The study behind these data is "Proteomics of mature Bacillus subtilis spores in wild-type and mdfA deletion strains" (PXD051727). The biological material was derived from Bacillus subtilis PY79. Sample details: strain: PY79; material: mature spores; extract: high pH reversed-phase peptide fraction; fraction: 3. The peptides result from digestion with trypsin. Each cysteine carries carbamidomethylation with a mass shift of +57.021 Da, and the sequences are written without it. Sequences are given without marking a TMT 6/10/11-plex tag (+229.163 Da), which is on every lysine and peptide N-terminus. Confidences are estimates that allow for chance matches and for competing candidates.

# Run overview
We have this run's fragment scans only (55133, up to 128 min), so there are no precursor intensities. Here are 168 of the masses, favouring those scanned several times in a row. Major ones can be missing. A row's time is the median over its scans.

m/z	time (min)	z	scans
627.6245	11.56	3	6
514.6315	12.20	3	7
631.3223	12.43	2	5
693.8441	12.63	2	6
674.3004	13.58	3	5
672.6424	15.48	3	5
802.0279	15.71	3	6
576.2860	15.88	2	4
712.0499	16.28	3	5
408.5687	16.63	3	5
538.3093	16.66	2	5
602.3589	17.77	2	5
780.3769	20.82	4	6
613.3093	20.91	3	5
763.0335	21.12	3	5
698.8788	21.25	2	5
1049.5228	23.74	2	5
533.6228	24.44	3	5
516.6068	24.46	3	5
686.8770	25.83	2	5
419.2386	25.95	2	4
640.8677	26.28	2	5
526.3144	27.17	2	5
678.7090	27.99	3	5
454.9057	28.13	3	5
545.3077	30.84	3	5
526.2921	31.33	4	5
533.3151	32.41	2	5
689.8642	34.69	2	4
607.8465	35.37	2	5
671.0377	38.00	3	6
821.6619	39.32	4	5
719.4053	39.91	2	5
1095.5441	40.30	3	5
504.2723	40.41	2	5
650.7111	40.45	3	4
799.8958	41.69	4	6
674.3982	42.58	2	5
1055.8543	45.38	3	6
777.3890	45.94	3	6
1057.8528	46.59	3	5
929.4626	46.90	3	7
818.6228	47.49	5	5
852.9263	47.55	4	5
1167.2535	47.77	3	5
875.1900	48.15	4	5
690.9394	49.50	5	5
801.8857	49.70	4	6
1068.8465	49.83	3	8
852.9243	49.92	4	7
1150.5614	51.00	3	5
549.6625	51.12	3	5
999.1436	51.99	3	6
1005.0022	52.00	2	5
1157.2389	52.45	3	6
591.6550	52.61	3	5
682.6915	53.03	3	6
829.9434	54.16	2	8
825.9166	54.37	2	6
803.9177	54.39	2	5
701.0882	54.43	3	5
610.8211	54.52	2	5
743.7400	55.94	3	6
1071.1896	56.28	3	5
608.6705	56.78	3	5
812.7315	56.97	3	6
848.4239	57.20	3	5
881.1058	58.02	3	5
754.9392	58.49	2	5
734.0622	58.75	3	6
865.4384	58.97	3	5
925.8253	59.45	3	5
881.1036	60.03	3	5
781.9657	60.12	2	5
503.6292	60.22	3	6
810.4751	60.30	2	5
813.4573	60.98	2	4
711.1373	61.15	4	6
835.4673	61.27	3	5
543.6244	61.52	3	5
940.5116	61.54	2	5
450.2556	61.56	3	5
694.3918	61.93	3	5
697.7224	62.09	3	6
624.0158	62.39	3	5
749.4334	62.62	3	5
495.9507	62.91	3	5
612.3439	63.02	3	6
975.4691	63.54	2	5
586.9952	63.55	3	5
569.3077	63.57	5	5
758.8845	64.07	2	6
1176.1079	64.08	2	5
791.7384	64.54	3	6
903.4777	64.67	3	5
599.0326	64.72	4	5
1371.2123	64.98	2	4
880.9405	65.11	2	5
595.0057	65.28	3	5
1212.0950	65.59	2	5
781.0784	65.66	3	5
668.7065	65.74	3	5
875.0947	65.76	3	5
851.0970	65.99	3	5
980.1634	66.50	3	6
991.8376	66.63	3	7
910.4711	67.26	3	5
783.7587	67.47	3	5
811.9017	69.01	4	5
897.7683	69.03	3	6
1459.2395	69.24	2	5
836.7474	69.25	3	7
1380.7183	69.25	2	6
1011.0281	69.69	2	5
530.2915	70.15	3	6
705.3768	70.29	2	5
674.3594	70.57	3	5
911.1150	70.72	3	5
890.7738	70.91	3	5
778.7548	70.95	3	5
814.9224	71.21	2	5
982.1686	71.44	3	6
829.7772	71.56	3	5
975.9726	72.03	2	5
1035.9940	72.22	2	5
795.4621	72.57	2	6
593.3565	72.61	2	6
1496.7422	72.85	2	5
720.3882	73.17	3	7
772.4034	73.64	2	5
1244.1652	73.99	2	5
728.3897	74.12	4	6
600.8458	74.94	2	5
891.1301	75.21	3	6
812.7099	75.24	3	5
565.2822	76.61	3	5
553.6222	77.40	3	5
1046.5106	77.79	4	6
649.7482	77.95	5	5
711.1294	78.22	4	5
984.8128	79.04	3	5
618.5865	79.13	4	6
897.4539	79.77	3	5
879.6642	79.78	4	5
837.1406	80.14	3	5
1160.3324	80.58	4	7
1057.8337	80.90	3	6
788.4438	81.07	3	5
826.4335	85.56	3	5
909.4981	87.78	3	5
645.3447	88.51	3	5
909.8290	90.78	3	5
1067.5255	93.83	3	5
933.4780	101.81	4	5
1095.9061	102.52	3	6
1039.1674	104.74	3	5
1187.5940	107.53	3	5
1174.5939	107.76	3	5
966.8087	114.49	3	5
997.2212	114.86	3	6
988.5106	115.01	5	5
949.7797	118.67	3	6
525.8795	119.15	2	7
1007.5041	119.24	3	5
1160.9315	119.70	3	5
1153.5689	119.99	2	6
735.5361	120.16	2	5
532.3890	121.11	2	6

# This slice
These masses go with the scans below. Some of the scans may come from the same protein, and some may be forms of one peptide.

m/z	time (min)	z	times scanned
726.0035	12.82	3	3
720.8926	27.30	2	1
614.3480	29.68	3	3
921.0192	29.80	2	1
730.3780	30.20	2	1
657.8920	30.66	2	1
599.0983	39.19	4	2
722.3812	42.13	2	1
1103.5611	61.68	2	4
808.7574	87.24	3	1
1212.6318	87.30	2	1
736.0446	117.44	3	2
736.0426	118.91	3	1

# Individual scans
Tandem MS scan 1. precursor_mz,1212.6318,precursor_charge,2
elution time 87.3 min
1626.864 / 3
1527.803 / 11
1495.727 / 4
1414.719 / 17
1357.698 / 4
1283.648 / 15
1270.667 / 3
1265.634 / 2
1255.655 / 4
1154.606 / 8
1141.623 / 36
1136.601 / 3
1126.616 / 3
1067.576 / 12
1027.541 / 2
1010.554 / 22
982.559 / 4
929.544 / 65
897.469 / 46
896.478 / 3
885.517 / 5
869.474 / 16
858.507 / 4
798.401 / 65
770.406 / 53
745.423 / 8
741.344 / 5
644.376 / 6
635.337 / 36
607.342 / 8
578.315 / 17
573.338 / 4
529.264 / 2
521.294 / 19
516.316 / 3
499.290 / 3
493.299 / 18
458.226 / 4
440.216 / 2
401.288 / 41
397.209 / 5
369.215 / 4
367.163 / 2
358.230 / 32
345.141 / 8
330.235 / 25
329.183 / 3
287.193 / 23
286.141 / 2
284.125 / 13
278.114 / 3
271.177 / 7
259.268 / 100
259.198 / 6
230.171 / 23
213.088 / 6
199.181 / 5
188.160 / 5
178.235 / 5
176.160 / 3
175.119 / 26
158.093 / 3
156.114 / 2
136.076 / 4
Annotated peaks: 136.076 [imm(Y)], 158.093 [y1-NH3], 175.119 [y1], 213.088 [PD internal], 230.171 [whole tag], 259.198 [a1], 271.177 [y2-NH3], 278.114 [YGG internal], 284.125 [PDA internal], 286.141 [GDI internal], 287.193 [b1], 330.235 [a2], 345.141 [TAGD internal], 358.230 [b2], 397.209 [PDAI internal], 401.288 [y3], 493.299 [a3], 499.290 [y4-NH3], 516.316 [y4], 521.294 [b3], 573.338 [y5], 578.315 [b4], 607.342 [a5], 635.337 [b5], 644.376 [y6], 745.423 [y7], 770.406 [a6], 798.401 [b6], 858.507 [y8], 869.474 [a7], 897.469 [b7], 929.544 [y9], 982.559 [a8], 1010.554 [b8], 1027.541 [y10-NH3], 1067.576 [b9], 1126.616 [a10], 1136.601 [b10-H2O], 1141.623 [y11], 1154.606 [b10], 1255.655 [a11], 1265.634 [b11-H2O], 1270.667 [y12], 1283.648 [b11], 1357.698 [y13], 1414.719 [y14], 1495.727 [b13], 1527.803 [y15], 1626.864 [y16]
Sequence: GAYGGYVLGSEPDAITAGDIIR - very high, 99%
Protein: HTH-type transcriptional regulator CymR (cymR, O34527)

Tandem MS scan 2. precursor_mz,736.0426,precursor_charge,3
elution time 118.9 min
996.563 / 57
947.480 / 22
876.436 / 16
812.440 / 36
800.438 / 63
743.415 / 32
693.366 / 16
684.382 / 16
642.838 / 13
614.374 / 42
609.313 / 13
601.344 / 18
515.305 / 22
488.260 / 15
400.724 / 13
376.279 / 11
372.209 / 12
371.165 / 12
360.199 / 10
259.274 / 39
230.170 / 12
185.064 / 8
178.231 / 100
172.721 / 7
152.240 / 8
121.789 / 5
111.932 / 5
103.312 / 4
Annotated peaks: 230.170 [whole tag], 360.199 [y3], 488.260 [y4], 515.305 [b3], 601.344 [y5], 614.374 [b4], 684.382 [y6-CH4SO], 743.415 [b5], 800.438 [b6], 812.440 [y7-CH4SO], 876.436 [y7], 947.480 [b7], 996.563 [y9-CH4SO]
Sequence: VEGVEGM[+15.9949]AQALQM[+15.9949]IQQGR - very high, 99%
Protein: L-cystine-binding protein TcyA (tcyA, P42199)

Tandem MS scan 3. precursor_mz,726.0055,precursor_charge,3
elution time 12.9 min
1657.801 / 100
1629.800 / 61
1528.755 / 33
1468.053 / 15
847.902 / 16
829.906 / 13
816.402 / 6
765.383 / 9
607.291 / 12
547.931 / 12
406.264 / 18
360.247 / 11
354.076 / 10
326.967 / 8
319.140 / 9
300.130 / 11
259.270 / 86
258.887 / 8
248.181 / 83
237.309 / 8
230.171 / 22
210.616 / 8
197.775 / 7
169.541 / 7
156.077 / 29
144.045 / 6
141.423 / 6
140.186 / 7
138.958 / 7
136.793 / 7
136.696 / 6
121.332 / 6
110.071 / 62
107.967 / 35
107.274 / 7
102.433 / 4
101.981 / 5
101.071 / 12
Annotated peaks: none
Sequence: no confident match

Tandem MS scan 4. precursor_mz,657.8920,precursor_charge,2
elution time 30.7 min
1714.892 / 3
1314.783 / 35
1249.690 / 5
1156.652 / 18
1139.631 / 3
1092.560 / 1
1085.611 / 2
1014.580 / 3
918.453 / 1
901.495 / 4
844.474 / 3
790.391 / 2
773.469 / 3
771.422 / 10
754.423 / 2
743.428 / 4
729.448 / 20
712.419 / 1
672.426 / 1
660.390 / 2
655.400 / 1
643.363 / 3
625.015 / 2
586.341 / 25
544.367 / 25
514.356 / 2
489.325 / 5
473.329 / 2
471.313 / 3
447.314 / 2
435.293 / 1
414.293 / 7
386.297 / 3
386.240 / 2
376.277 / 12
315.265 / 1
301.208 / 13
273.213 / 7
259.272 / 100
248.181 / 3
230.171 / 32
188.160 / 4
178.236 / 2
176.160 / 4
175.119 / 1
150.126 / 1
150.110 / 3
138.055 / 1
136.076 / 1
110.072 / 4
Annotated peaks: 230.171 [whole tag], 376.277 [y1], 473.329 [y2], 544.367 [y3], 643.363 [b4], 655.400 [y4-NH3], 672.426 [y4], 743.428 [a5], 771.422 [b5], 1314.783 [precursor]
Sequence: LNDAQAPK - high, 90%
Protein: Immunoglobulin G-binding protein A (spa, P38507, Staphylococcus aureus), a common contaminant

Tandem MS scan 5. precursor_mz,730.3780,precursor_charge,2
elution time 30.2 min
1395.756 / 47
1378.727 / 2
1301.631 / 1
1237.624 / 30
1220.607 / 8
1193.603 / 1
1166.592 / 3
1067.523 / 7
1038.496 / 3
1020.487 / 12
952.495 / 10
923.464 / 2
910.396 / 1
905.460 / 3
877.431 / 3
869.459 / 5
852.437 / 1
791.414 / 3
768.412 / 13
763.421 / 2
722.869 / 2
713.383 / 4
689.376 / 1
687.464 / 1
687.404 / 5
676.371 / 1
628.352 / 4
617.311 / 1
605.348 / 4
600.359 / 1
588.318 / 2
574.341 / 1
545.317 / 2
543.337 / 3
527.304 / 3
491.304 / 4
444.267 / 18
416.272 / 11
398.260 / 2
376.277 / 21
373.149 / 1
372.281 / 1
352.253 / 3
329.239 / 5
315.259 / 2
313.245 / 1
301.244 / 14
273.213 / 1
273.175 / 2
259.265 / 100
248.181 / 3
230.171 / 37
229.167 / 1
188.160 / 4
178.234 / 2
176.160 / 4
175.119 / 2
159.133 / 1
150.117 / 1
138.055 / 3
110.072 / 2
Annotated peaks: 230.171 [whole tag], 301.244 [a1], 329.239 [b1], 376.277 [y1], 416.272 [a2], 444.267 [b2], 491.304 [y2], 527.304 [b3-CH4SO], 588.318 [y3-NH3], 605.348 [y3], 628.352 [b4-CH4SO], 768.412 [y4], 791.414 [b5-CH4SO], 852.437 [y5-NH3], 869.459 [y5], 905.460 [b6-CH4SO], 952.495 [y6-CH4SO], 1020.487 [b7-CH4SO], 1067.523 [y7-CH4SO]
Sequence: VDM[+15.9949]TYNDK - very high, 99%
Protein: L-cystine-binding protein TcyA (tcyA, P42199)

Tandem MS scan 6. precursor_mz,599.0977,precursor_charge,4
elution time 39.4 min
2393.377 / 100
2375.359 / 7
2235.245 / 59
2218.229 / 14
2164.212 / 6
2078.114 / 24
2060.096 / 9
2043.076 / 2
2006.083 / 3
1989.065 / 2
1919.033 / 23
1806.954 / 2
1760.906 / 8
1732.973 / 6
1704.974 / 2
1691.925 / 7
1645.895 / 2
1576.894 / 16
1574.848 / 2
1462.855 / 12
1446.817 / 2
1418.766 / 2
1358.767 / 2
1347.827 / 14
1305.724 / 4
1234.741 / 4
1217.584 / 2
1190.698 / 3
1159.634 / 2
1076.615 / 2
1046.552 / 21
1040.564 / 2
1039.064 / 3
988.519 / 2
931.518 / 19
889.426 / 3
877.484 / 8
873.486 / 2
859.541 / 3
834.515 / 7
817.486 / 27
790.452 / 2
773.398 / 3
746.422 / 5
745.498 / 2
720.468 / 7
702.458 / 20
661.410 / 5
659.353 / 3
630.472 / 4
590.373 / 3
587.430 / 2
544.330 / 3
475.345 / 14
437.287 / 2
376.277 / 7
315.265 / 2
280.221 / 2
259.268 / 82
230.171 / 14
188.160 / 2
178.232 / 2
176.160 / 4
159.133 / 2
Annotated peaks: 230.171 [whole tag], 376.277 [y1], 475.345 [y2], 587.430 [b1], 590.373 [y3], 661.410 [y4], 702.458 [b2], 790.452 [y5], 817.486 [b3], 877.484 [y6], 931.518 [b4], 1046.552 [b5], 1159.634 [b6], 1234.741 [y7], 1347.827 [y8], 1462.855 [y9], 1576.894 [y10], 1691.925 [y11], 1704.974 [a9], 1732.973 [b9], 1806.954 [y12], 1919.033 [b11], 2393.377 [precursor]
Sequence: KDN[+0.9840]NDIKSEADVK - high, 85%; alternatively KDNN[+0.9840]DIKSEADVK - very low, 10%
These differ only in where the modification sits.
Protein: L-cystine-binding protein TcyA (tcyA, P42199)

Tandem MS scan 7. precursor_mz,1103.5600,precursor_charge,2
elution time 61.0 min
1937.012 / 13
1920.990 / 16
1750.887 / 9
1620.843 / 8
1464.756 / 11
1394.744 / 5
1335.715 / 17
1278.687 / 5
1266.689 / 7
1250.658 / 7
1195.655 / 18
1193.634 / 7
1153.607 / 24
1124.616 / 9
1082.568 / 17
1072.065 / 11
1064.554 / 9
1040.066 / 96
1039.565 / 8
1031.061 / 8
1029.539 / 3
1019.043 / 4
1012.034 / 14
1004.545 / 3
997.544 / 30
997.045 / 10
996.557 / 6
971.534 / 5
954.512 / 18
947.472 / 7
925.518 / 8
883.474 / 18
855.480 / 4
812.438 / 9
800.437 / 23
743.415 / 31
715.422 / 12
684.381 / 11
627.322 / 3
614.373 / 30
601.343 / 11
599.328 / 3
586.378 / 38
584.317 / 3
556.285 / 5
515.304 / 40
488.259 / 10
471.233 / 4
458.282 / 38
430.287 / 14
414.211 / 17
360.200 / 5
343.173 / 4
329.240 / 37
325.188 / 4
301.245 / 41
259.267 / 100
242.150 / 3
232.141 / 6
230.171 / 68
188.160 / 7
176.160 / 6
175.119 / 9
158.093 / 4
The same neutral mass as scan 2, at another charge, but 58 min earlier. Recurring here: that scan's b3, b4, b5, b6, b7, y3, y4 and y5.
Annotated peaks: 158.093 [y1-NH3], 175.119 [y1], 230.171 [whole tag], 232.141 [y2], 301.245 [a1], 329.240 [b1], 343.173 [y3-NH3], 360.200 [y3], 430.287 [a2], 458.282 [b2], 471.233 [y4-NH3], 488.259 [y4], 515.304 [b3], 584.317 [y5-NH3], 586.378 [a4], 601.343 [y5], 614.373 [b4], 684.381 [y6-CH4SO], 715.422 [a5], 743.415 [b5], 800.437 [b6], 812.438 [y7-CH4SO], 883.474 [b7-CH4SO], 925.518 [y8-CH4SO], 947.472 [b7], 954.512 [b8-CH4SO], 996.557 [y9-CH4SO], 1082.568 [b9-CH4SO], 1124.616 [y10-CH4SO], 1153.607 [b10-CH4SO], 1195.655 [y11-CH4SO], 1266.689 [b11-CH4SO], 1394.744 [b12-CH4SO]
Sequence: VEGVEGM[+15.9949]AQALQM[+15.9949]IQQGR - very high, 99%
Protein: L-cystine-binding protein TcyA (tcyA, P42199)

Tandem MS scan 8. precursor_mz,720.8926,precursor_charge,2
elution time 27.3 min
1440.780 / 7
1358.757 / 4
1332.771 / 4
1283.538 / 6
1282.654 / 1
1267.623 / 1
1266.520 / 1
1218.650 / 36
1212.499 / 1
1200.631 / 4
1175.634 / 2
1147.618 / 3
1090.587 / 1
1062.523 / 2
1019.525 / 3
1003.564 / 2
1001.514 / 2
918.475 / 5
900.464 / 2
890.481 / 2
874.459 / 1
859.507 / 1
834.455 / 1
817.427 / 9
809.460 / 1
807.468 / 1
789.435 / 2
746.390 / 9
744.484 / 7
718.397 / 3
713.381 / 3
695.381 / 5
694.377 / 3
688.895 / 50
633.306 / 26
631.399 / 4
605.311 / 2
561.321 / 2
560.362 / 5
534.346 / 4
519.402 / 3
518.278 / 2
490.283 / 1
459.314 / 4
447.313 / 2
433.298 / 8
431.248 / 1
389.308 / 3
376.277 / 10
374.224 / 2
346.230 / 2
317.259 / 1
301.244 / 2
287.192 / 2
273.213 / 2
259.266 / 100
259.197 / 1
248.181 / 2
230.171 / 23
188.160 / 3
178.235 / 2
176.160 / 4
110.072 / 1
Annotated peaks: 230.171 [whole tag], 259.197 [a1], 287.192 [b1], 346.230 [a2], 374.224 [b2], 376.277 [y1], 431.248 [b3], 459.314 [y2-CH4SO], 490.283 [a4], 518.278 [b4], 560.362 [y3-CH4SO], 605.311 [a5], 631.399 [y4-CH4SO], 633.306 [b5], 688.895 [precursor-CH4SO++], 718.397 [a6], 744.484 [y5-CH4SO], 746.390 [b6], 789.435 [a7], 817.427 [b7], 859.507 [y6-CH4SO], 890.481 [a8], 900.464 [b8-H2O], 918.475 [b8], 1001.514 [b9-CH4SO], 1003.564 [y8-CH4SO], 1440.780 [precursor]
Sequence: GSGSDLATM[+15.9949]K - very high, 99%
Protein: Uncharacterized oxidoreductase YuxG (yuxG, P40747)

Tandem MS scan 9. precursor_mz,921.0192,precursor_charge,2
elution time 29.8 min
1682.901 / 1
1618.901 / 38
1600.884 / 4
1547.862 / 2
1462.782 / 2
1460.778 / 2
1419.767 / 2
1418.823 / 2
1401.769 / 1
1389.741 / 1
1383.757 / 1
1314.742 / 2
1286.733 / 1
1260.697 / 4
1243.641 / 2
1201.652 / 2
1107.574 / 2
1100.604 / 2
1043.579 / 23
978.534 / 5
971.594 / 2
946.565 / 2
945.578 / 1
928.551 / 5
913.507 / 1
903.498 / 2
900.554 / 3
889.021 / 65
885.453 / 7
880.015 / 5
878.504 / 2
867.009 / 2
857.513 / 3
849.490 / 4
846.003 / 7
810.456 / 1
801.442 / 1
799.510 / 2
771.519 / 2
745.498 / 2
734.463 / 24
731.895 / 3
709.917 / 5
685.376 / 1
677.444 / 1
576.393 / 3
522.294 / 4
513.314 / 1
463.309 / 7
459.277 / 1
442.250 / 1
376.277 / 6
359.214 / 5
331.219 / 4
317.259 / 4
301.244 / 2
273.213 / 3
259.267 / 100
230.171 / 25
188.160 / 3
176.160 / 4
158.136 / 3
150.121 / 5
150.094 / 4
Annotated peaks: 230.171 [whole tag], 331.219 [a1], 359.214 [b1], 376.277 [y1], 442.250 [b2-CH4SO], 463.309 [y2], 576.393 [y3], 677.444 [y4], 734.463 [y5], 799.510 [b3-CH4SO], 849.490 [y6], 889.021 [precursor-CH4SO++], 928.551 [b4-CH4SO], 978.534 [y7], 1043.579 [b5-CH4SO], 1100.604 [b6-CH4SO], 1107.574 [b5], 1201.652 [b7-CH4SO], 1314.742 [b8-CH4SO], 1401.769 [b9-CH4SO], 1418.823 [y9-CH4SO]
Sequence: EM[+15.9949]KEDGTLSK - high, 90%
Protein: L-cystine-binding protein TcyA (tcyA, P42199)

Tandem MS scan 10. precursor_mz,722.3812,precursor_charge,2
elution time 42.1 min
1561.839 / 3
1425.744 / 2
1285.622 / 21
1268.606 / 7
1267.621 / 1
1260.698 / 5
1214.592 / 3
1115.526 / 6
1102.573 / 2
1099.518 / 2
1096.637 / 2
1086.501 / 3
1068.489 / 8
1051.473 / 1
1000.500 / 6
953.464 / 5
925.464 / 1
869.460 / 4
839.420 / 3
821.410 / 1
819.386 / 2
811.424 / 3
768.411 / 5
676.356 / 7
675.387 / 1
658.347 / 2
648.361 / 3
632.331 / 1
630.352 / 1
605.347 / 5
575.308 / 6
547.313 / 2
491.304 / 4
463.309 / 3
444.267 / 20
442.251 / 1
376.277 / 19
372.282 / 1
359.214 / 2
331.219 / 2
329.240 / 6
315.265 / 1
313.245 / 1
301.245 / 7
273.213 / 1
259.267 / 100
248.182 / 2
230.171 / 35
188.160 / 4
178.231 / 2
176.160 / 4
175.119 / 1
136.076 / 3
Against scan 5, this peptide measures about 15.99 Da lighter. Recurring here: that scan's b1, b2, y1, y2, y3, y4 and y5.
Annotated peaks: 136.076 [imm(Y)], 230.171 [whole tag], 301.245 [a1], 329.240 [b1], 376.277 [y1], 444.267 [b2], 491.304 [y2], 547.313 [a3], 575.308 [b3], 605.347 [y3], 648.361 [a4], 658.347 [b4-H2O], 676.356 [b4], 768.411 [y4], 811.424 [a5], 821.410 [b5-H2O], 839.420 [b5], 869.460 [y5], 925.464 [a6], 953.464 [b6], 1000.500 [y6], 1051.473 [b7-NH3], 1068.489 [b7], 1115.526 [y7]
Sequence: VDMTYNDK - very high, 99%
Protein: L-cystine-binding protein TcyA (tcyA, P42199)

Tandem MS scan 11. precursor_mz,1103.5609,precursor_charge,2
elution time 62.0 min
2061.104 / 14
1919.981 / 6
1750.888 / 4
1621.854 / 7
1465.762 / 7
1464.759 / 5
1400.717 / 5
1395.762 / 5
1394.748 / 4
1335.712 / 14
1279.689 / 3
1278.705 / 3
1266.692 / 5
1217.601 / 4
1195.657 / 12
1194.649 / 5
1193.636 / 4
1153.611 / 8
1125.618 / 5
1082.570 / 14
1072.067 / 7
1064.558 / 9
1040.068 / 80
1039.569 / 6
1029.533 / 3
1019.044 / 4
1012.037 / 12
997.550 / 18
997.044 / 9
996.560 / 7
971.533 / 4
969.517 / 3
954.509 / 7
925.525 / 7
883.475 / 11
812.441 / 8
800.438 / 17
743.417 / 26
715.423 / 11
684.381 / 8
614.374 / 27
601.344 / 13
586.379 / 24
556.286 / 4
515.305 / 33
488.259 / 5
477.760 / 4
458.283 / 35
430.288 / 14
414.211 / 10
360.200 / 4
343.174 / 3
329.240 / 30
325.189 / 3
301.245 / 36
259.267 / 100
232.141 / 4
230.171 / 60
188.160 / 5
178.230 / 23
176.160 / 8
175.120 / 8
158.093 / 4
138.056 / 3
The same neutral mass as scan 2, in a different charge state, but 57 min earlier. Shared peaks include that scan's b3, b4, b5, b6, y3, y4 and y5.
Annotated peaks: 158.093 [y1-NH3], 175.120 [y1], 230.171 [whole tag], 232.141 [y2], 301.245 [a1], 329.240 [b1], 343.174 [y3-NH3], 360.200 [y3], 430.288 [a2], 458.283 [b2], 488.259 [y4], 515.305 [b3], 586.379 [a4], 601.344 [y5], 614.374 [b4], 684.381 [y6-CH4SO], 715.423 [a5], 743.417 [b5], 800.438 [b6], 812.441 [y7-CH4SO], 883.475 [b7-CH4SO], 925.525 [y8-CH4SO], 954.509 [b8-CH4SO], 996.560 [y9-CH4SO], 1082.570 [b9-CH4SO], 1153.611 [b10-CH4SO], 1195.657 [y11-CH4SO], 1217.601 [b10], 1266.692 [b11-CH4SO], 1394.748 [b12-CH4SO], 1395.762 [b12-CH4SO isotope]
Sequence: VEGVEGM[+15.9949]AQALQM[+15.9949]IQQGR - very high, 99%
Protein: L-cystine-binding protein TcyA (tcyA, P42199)

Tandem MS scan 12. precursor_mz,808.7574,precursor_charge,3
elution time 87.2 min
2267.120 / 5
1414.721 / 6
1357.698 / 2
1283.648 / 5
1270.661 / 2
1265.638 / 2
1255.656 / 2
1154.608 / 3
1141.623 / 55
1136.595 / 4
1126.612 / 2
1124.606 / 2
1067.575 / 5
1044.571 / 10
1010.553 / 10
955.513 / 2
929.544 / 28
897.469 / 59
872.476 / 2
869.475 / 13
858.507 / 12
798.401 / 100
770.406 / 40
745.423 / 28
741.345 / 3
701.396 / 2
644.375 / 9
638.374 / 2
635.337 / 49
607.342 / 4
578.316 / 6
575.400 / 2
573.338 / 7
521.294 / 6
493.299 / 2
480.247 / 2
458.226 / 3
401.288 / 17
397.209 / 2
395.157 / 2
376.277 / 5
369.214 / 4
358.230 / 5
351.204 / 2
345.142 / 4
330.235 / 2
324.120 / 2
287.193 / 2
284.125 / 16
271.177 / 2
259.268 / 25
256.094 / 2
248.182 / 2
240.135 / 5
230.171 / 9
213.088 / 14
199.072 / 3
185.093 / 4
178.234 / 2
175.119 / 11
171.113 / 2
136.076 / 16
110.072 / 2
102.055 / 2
Same neutral mass as scan 1, at another charge and at about the same time. The peaks in common include scan 1's y6, y7, y8, y9, y11, y12, y13 and y14.
Annotated peaks: 102.055 [imm(E)], 136.076 [imm(Y)], 171.113 [LG internal], 175.119 [y1], 185.093 [PD-CO internal], 213.088 [PD internal], 230.171 [whole tag], 271.177 [y2-NH3], 284.125 [PDA internal], 287.193 [b1], 330.235 [a2], 345.142 [TAGD internal], 358.230 [b2], 397.209 [PDAI internal], 401.288 [y3], 493.299 [a3], 521.294 [b3], 573.338 [y5], 578.316 [b4], 607.342 [a5], 635.337 [b5], 644.375 [y6], 745.423 [y7], 770.406 [a6], 798.401 [b6], 858.507 [y8], 869.475 [a7], 897.469 [b7], 929.544 [y9], 1010.553 [b8], 1044.571 [y10], 1067.575 [b9], 1124.606 [y11-NH3], 1126.612 [a10], 1136.595 [b10-H2O], 1141.623 [y11], 1154.608 [b10], 1255.656 [a11], 1265.638 [b11-H2O], 1270.661 [y12], 1283.648 [b11], 1357.698 [y13], 1414.721 [y14]
Sequence: GAYGGYVLGSEPDAITAGDIIR - very high, 99%
Protein: HTH-type transcriptional regulator CymR (cymR, O34527)

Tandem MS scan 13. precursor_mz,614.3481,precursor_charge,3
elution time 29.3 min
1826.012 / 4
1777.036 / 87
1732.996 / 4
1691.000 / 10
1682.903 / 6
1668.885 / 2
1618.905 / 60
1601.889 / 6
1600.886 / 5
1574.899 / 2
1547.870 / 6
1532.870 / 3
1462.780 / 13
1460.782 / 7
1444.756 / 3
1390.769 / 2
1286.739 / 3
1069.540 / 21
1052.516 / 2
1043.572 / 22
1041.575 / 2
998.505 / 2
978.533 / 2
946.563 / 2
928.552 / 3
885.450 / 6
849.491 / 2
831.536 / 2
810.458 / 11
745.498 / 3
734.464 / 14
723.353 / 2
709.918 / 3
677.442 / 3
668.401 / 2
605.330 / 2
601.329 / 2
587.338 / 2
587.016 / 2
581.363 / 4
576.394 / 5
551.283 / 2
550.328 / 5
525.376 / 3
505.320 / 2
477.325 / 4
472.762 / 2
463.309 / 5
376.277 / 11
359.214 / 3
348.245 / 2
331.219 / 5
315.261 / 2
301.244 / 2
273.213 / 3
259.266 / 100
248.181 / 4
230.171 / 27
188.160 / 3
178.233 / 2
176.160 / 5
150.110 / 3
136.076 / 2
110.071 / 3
Same neutral mass as scan 9, in a different charge state. The peaks in common include that scan's b1, y1, y2, y3, y4, y5, y6 and y7.
Annotated peaks: 230.171 [whole tag], 331.219 [a1], 359.214 [b1], 376.277 [y1], 463.309 [y2], 576.394 [y3], 668.401 [y8++], 677.442 [y4], 734.464 [y5], 849.491 [y6], 928.552 [b4-CH4SO], 978.533 [y7]
Sequence: EM[+15.9949]KEDGTLSK - high, 90%
Protein: L-cystine-binding protein TcyA (tcyA, P42199)

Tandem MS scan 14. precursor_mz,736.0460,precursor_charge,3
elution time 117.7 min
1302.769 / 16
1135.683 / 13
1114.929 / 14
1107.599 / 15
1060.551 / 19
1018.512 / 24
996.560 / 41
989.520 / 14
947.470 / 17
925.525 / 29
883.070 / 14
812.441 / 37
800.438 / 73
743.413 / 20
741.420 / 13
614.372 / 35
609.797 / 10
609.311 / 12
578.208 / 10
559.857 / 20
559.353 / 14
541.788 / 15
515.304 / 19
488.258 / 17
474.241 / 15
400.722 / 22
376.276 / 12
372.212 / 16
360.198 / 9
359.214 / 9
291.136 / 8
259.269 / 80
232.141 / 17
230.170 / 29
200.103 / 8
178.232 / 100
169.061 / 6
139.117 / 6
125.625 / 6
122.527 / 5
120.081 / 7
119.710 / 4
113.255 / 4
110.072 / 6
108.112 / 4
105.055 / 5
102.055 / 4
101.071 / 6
Same neutral mass as scan 11, in a different charge state, but 56 min later. Recurring here: that scan's b3, b4, b5, b6, y2, y3 and y4.
Annotated peaks: 101.071 [imm(Q)], 102.055 [imm(E)], 230.170 [whole tag], 232.141 [y2], 360.198 [y3], 488.258 [y4], 515.304 [b3], 614.372 [b4], 743.413 [b5], 800.438 [b6], 812.441 [y7-CH4SO], 925.525 [y8-CH4SO], 947.470 [b7], 989.520 [y8], 996.560 [y9-CH4SO], 1018.512 [b8], 1060.551 [y9]
Sequence: VEGVEGM[+15.9949]AQALQM[+15.9949]IQQGR - very high, 99%
Protein: L-cystine-binding protein TcyA (tcyA, P42199)

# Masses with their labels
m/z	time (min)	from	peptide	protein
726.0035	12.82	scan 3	no label	-
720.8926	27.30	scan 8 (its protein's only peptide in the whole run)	GSGSDLATM[+15.9949]K	yuxG (rests on one peptide)
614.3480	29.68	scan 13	EM[+15.9949]KEDGTLSK	tcyA
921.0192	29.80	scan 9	EM[+15.9949]KEDGTLSK	tcyA
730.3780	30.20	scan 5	VDM[+15.9949]TYNDK	tcyA
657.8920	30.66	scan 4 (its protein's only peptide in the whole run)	LNDAQAPK	spa of Staphylococcus aureus, a contaminant (rests on one peptide)
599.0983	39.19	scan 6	KDN[+0.9840]NDIKSEADVK (site uncertain)	tcyA
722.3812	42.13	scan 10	VDMTYNDK	tcyA
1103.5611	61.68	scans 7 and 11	VEGVEGM[+15.9949]AQALQM[+15.9949]IQQGR	tcyA
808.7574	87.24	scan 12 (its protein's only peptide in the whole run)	GAYGGYVLGSEPDAITAGDIIR	cymR (rests on one peptide)
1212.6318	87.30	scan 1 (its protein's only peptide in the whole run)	GAYGGYVLGSEPDAITAGDIIR	cymR (rests on one peptide)
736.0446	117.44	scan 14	VEGVEGM[+15.9949]AQALQM[+15.9949]IQQGR	tcyA
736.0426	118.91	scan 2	VEGVEGM[+15.9949]AQALQM[+15.9949]IQQGR	tcyA

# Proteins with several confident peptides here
- Scans 2, 5, 6, 7, 9, 10, 11, 13 and 14: 4 peptides of L-cystine-binding protein TcyA (tcyA, P42199). These scans cover residues 139-151, 174-199 and 247-256 of its 268 residues.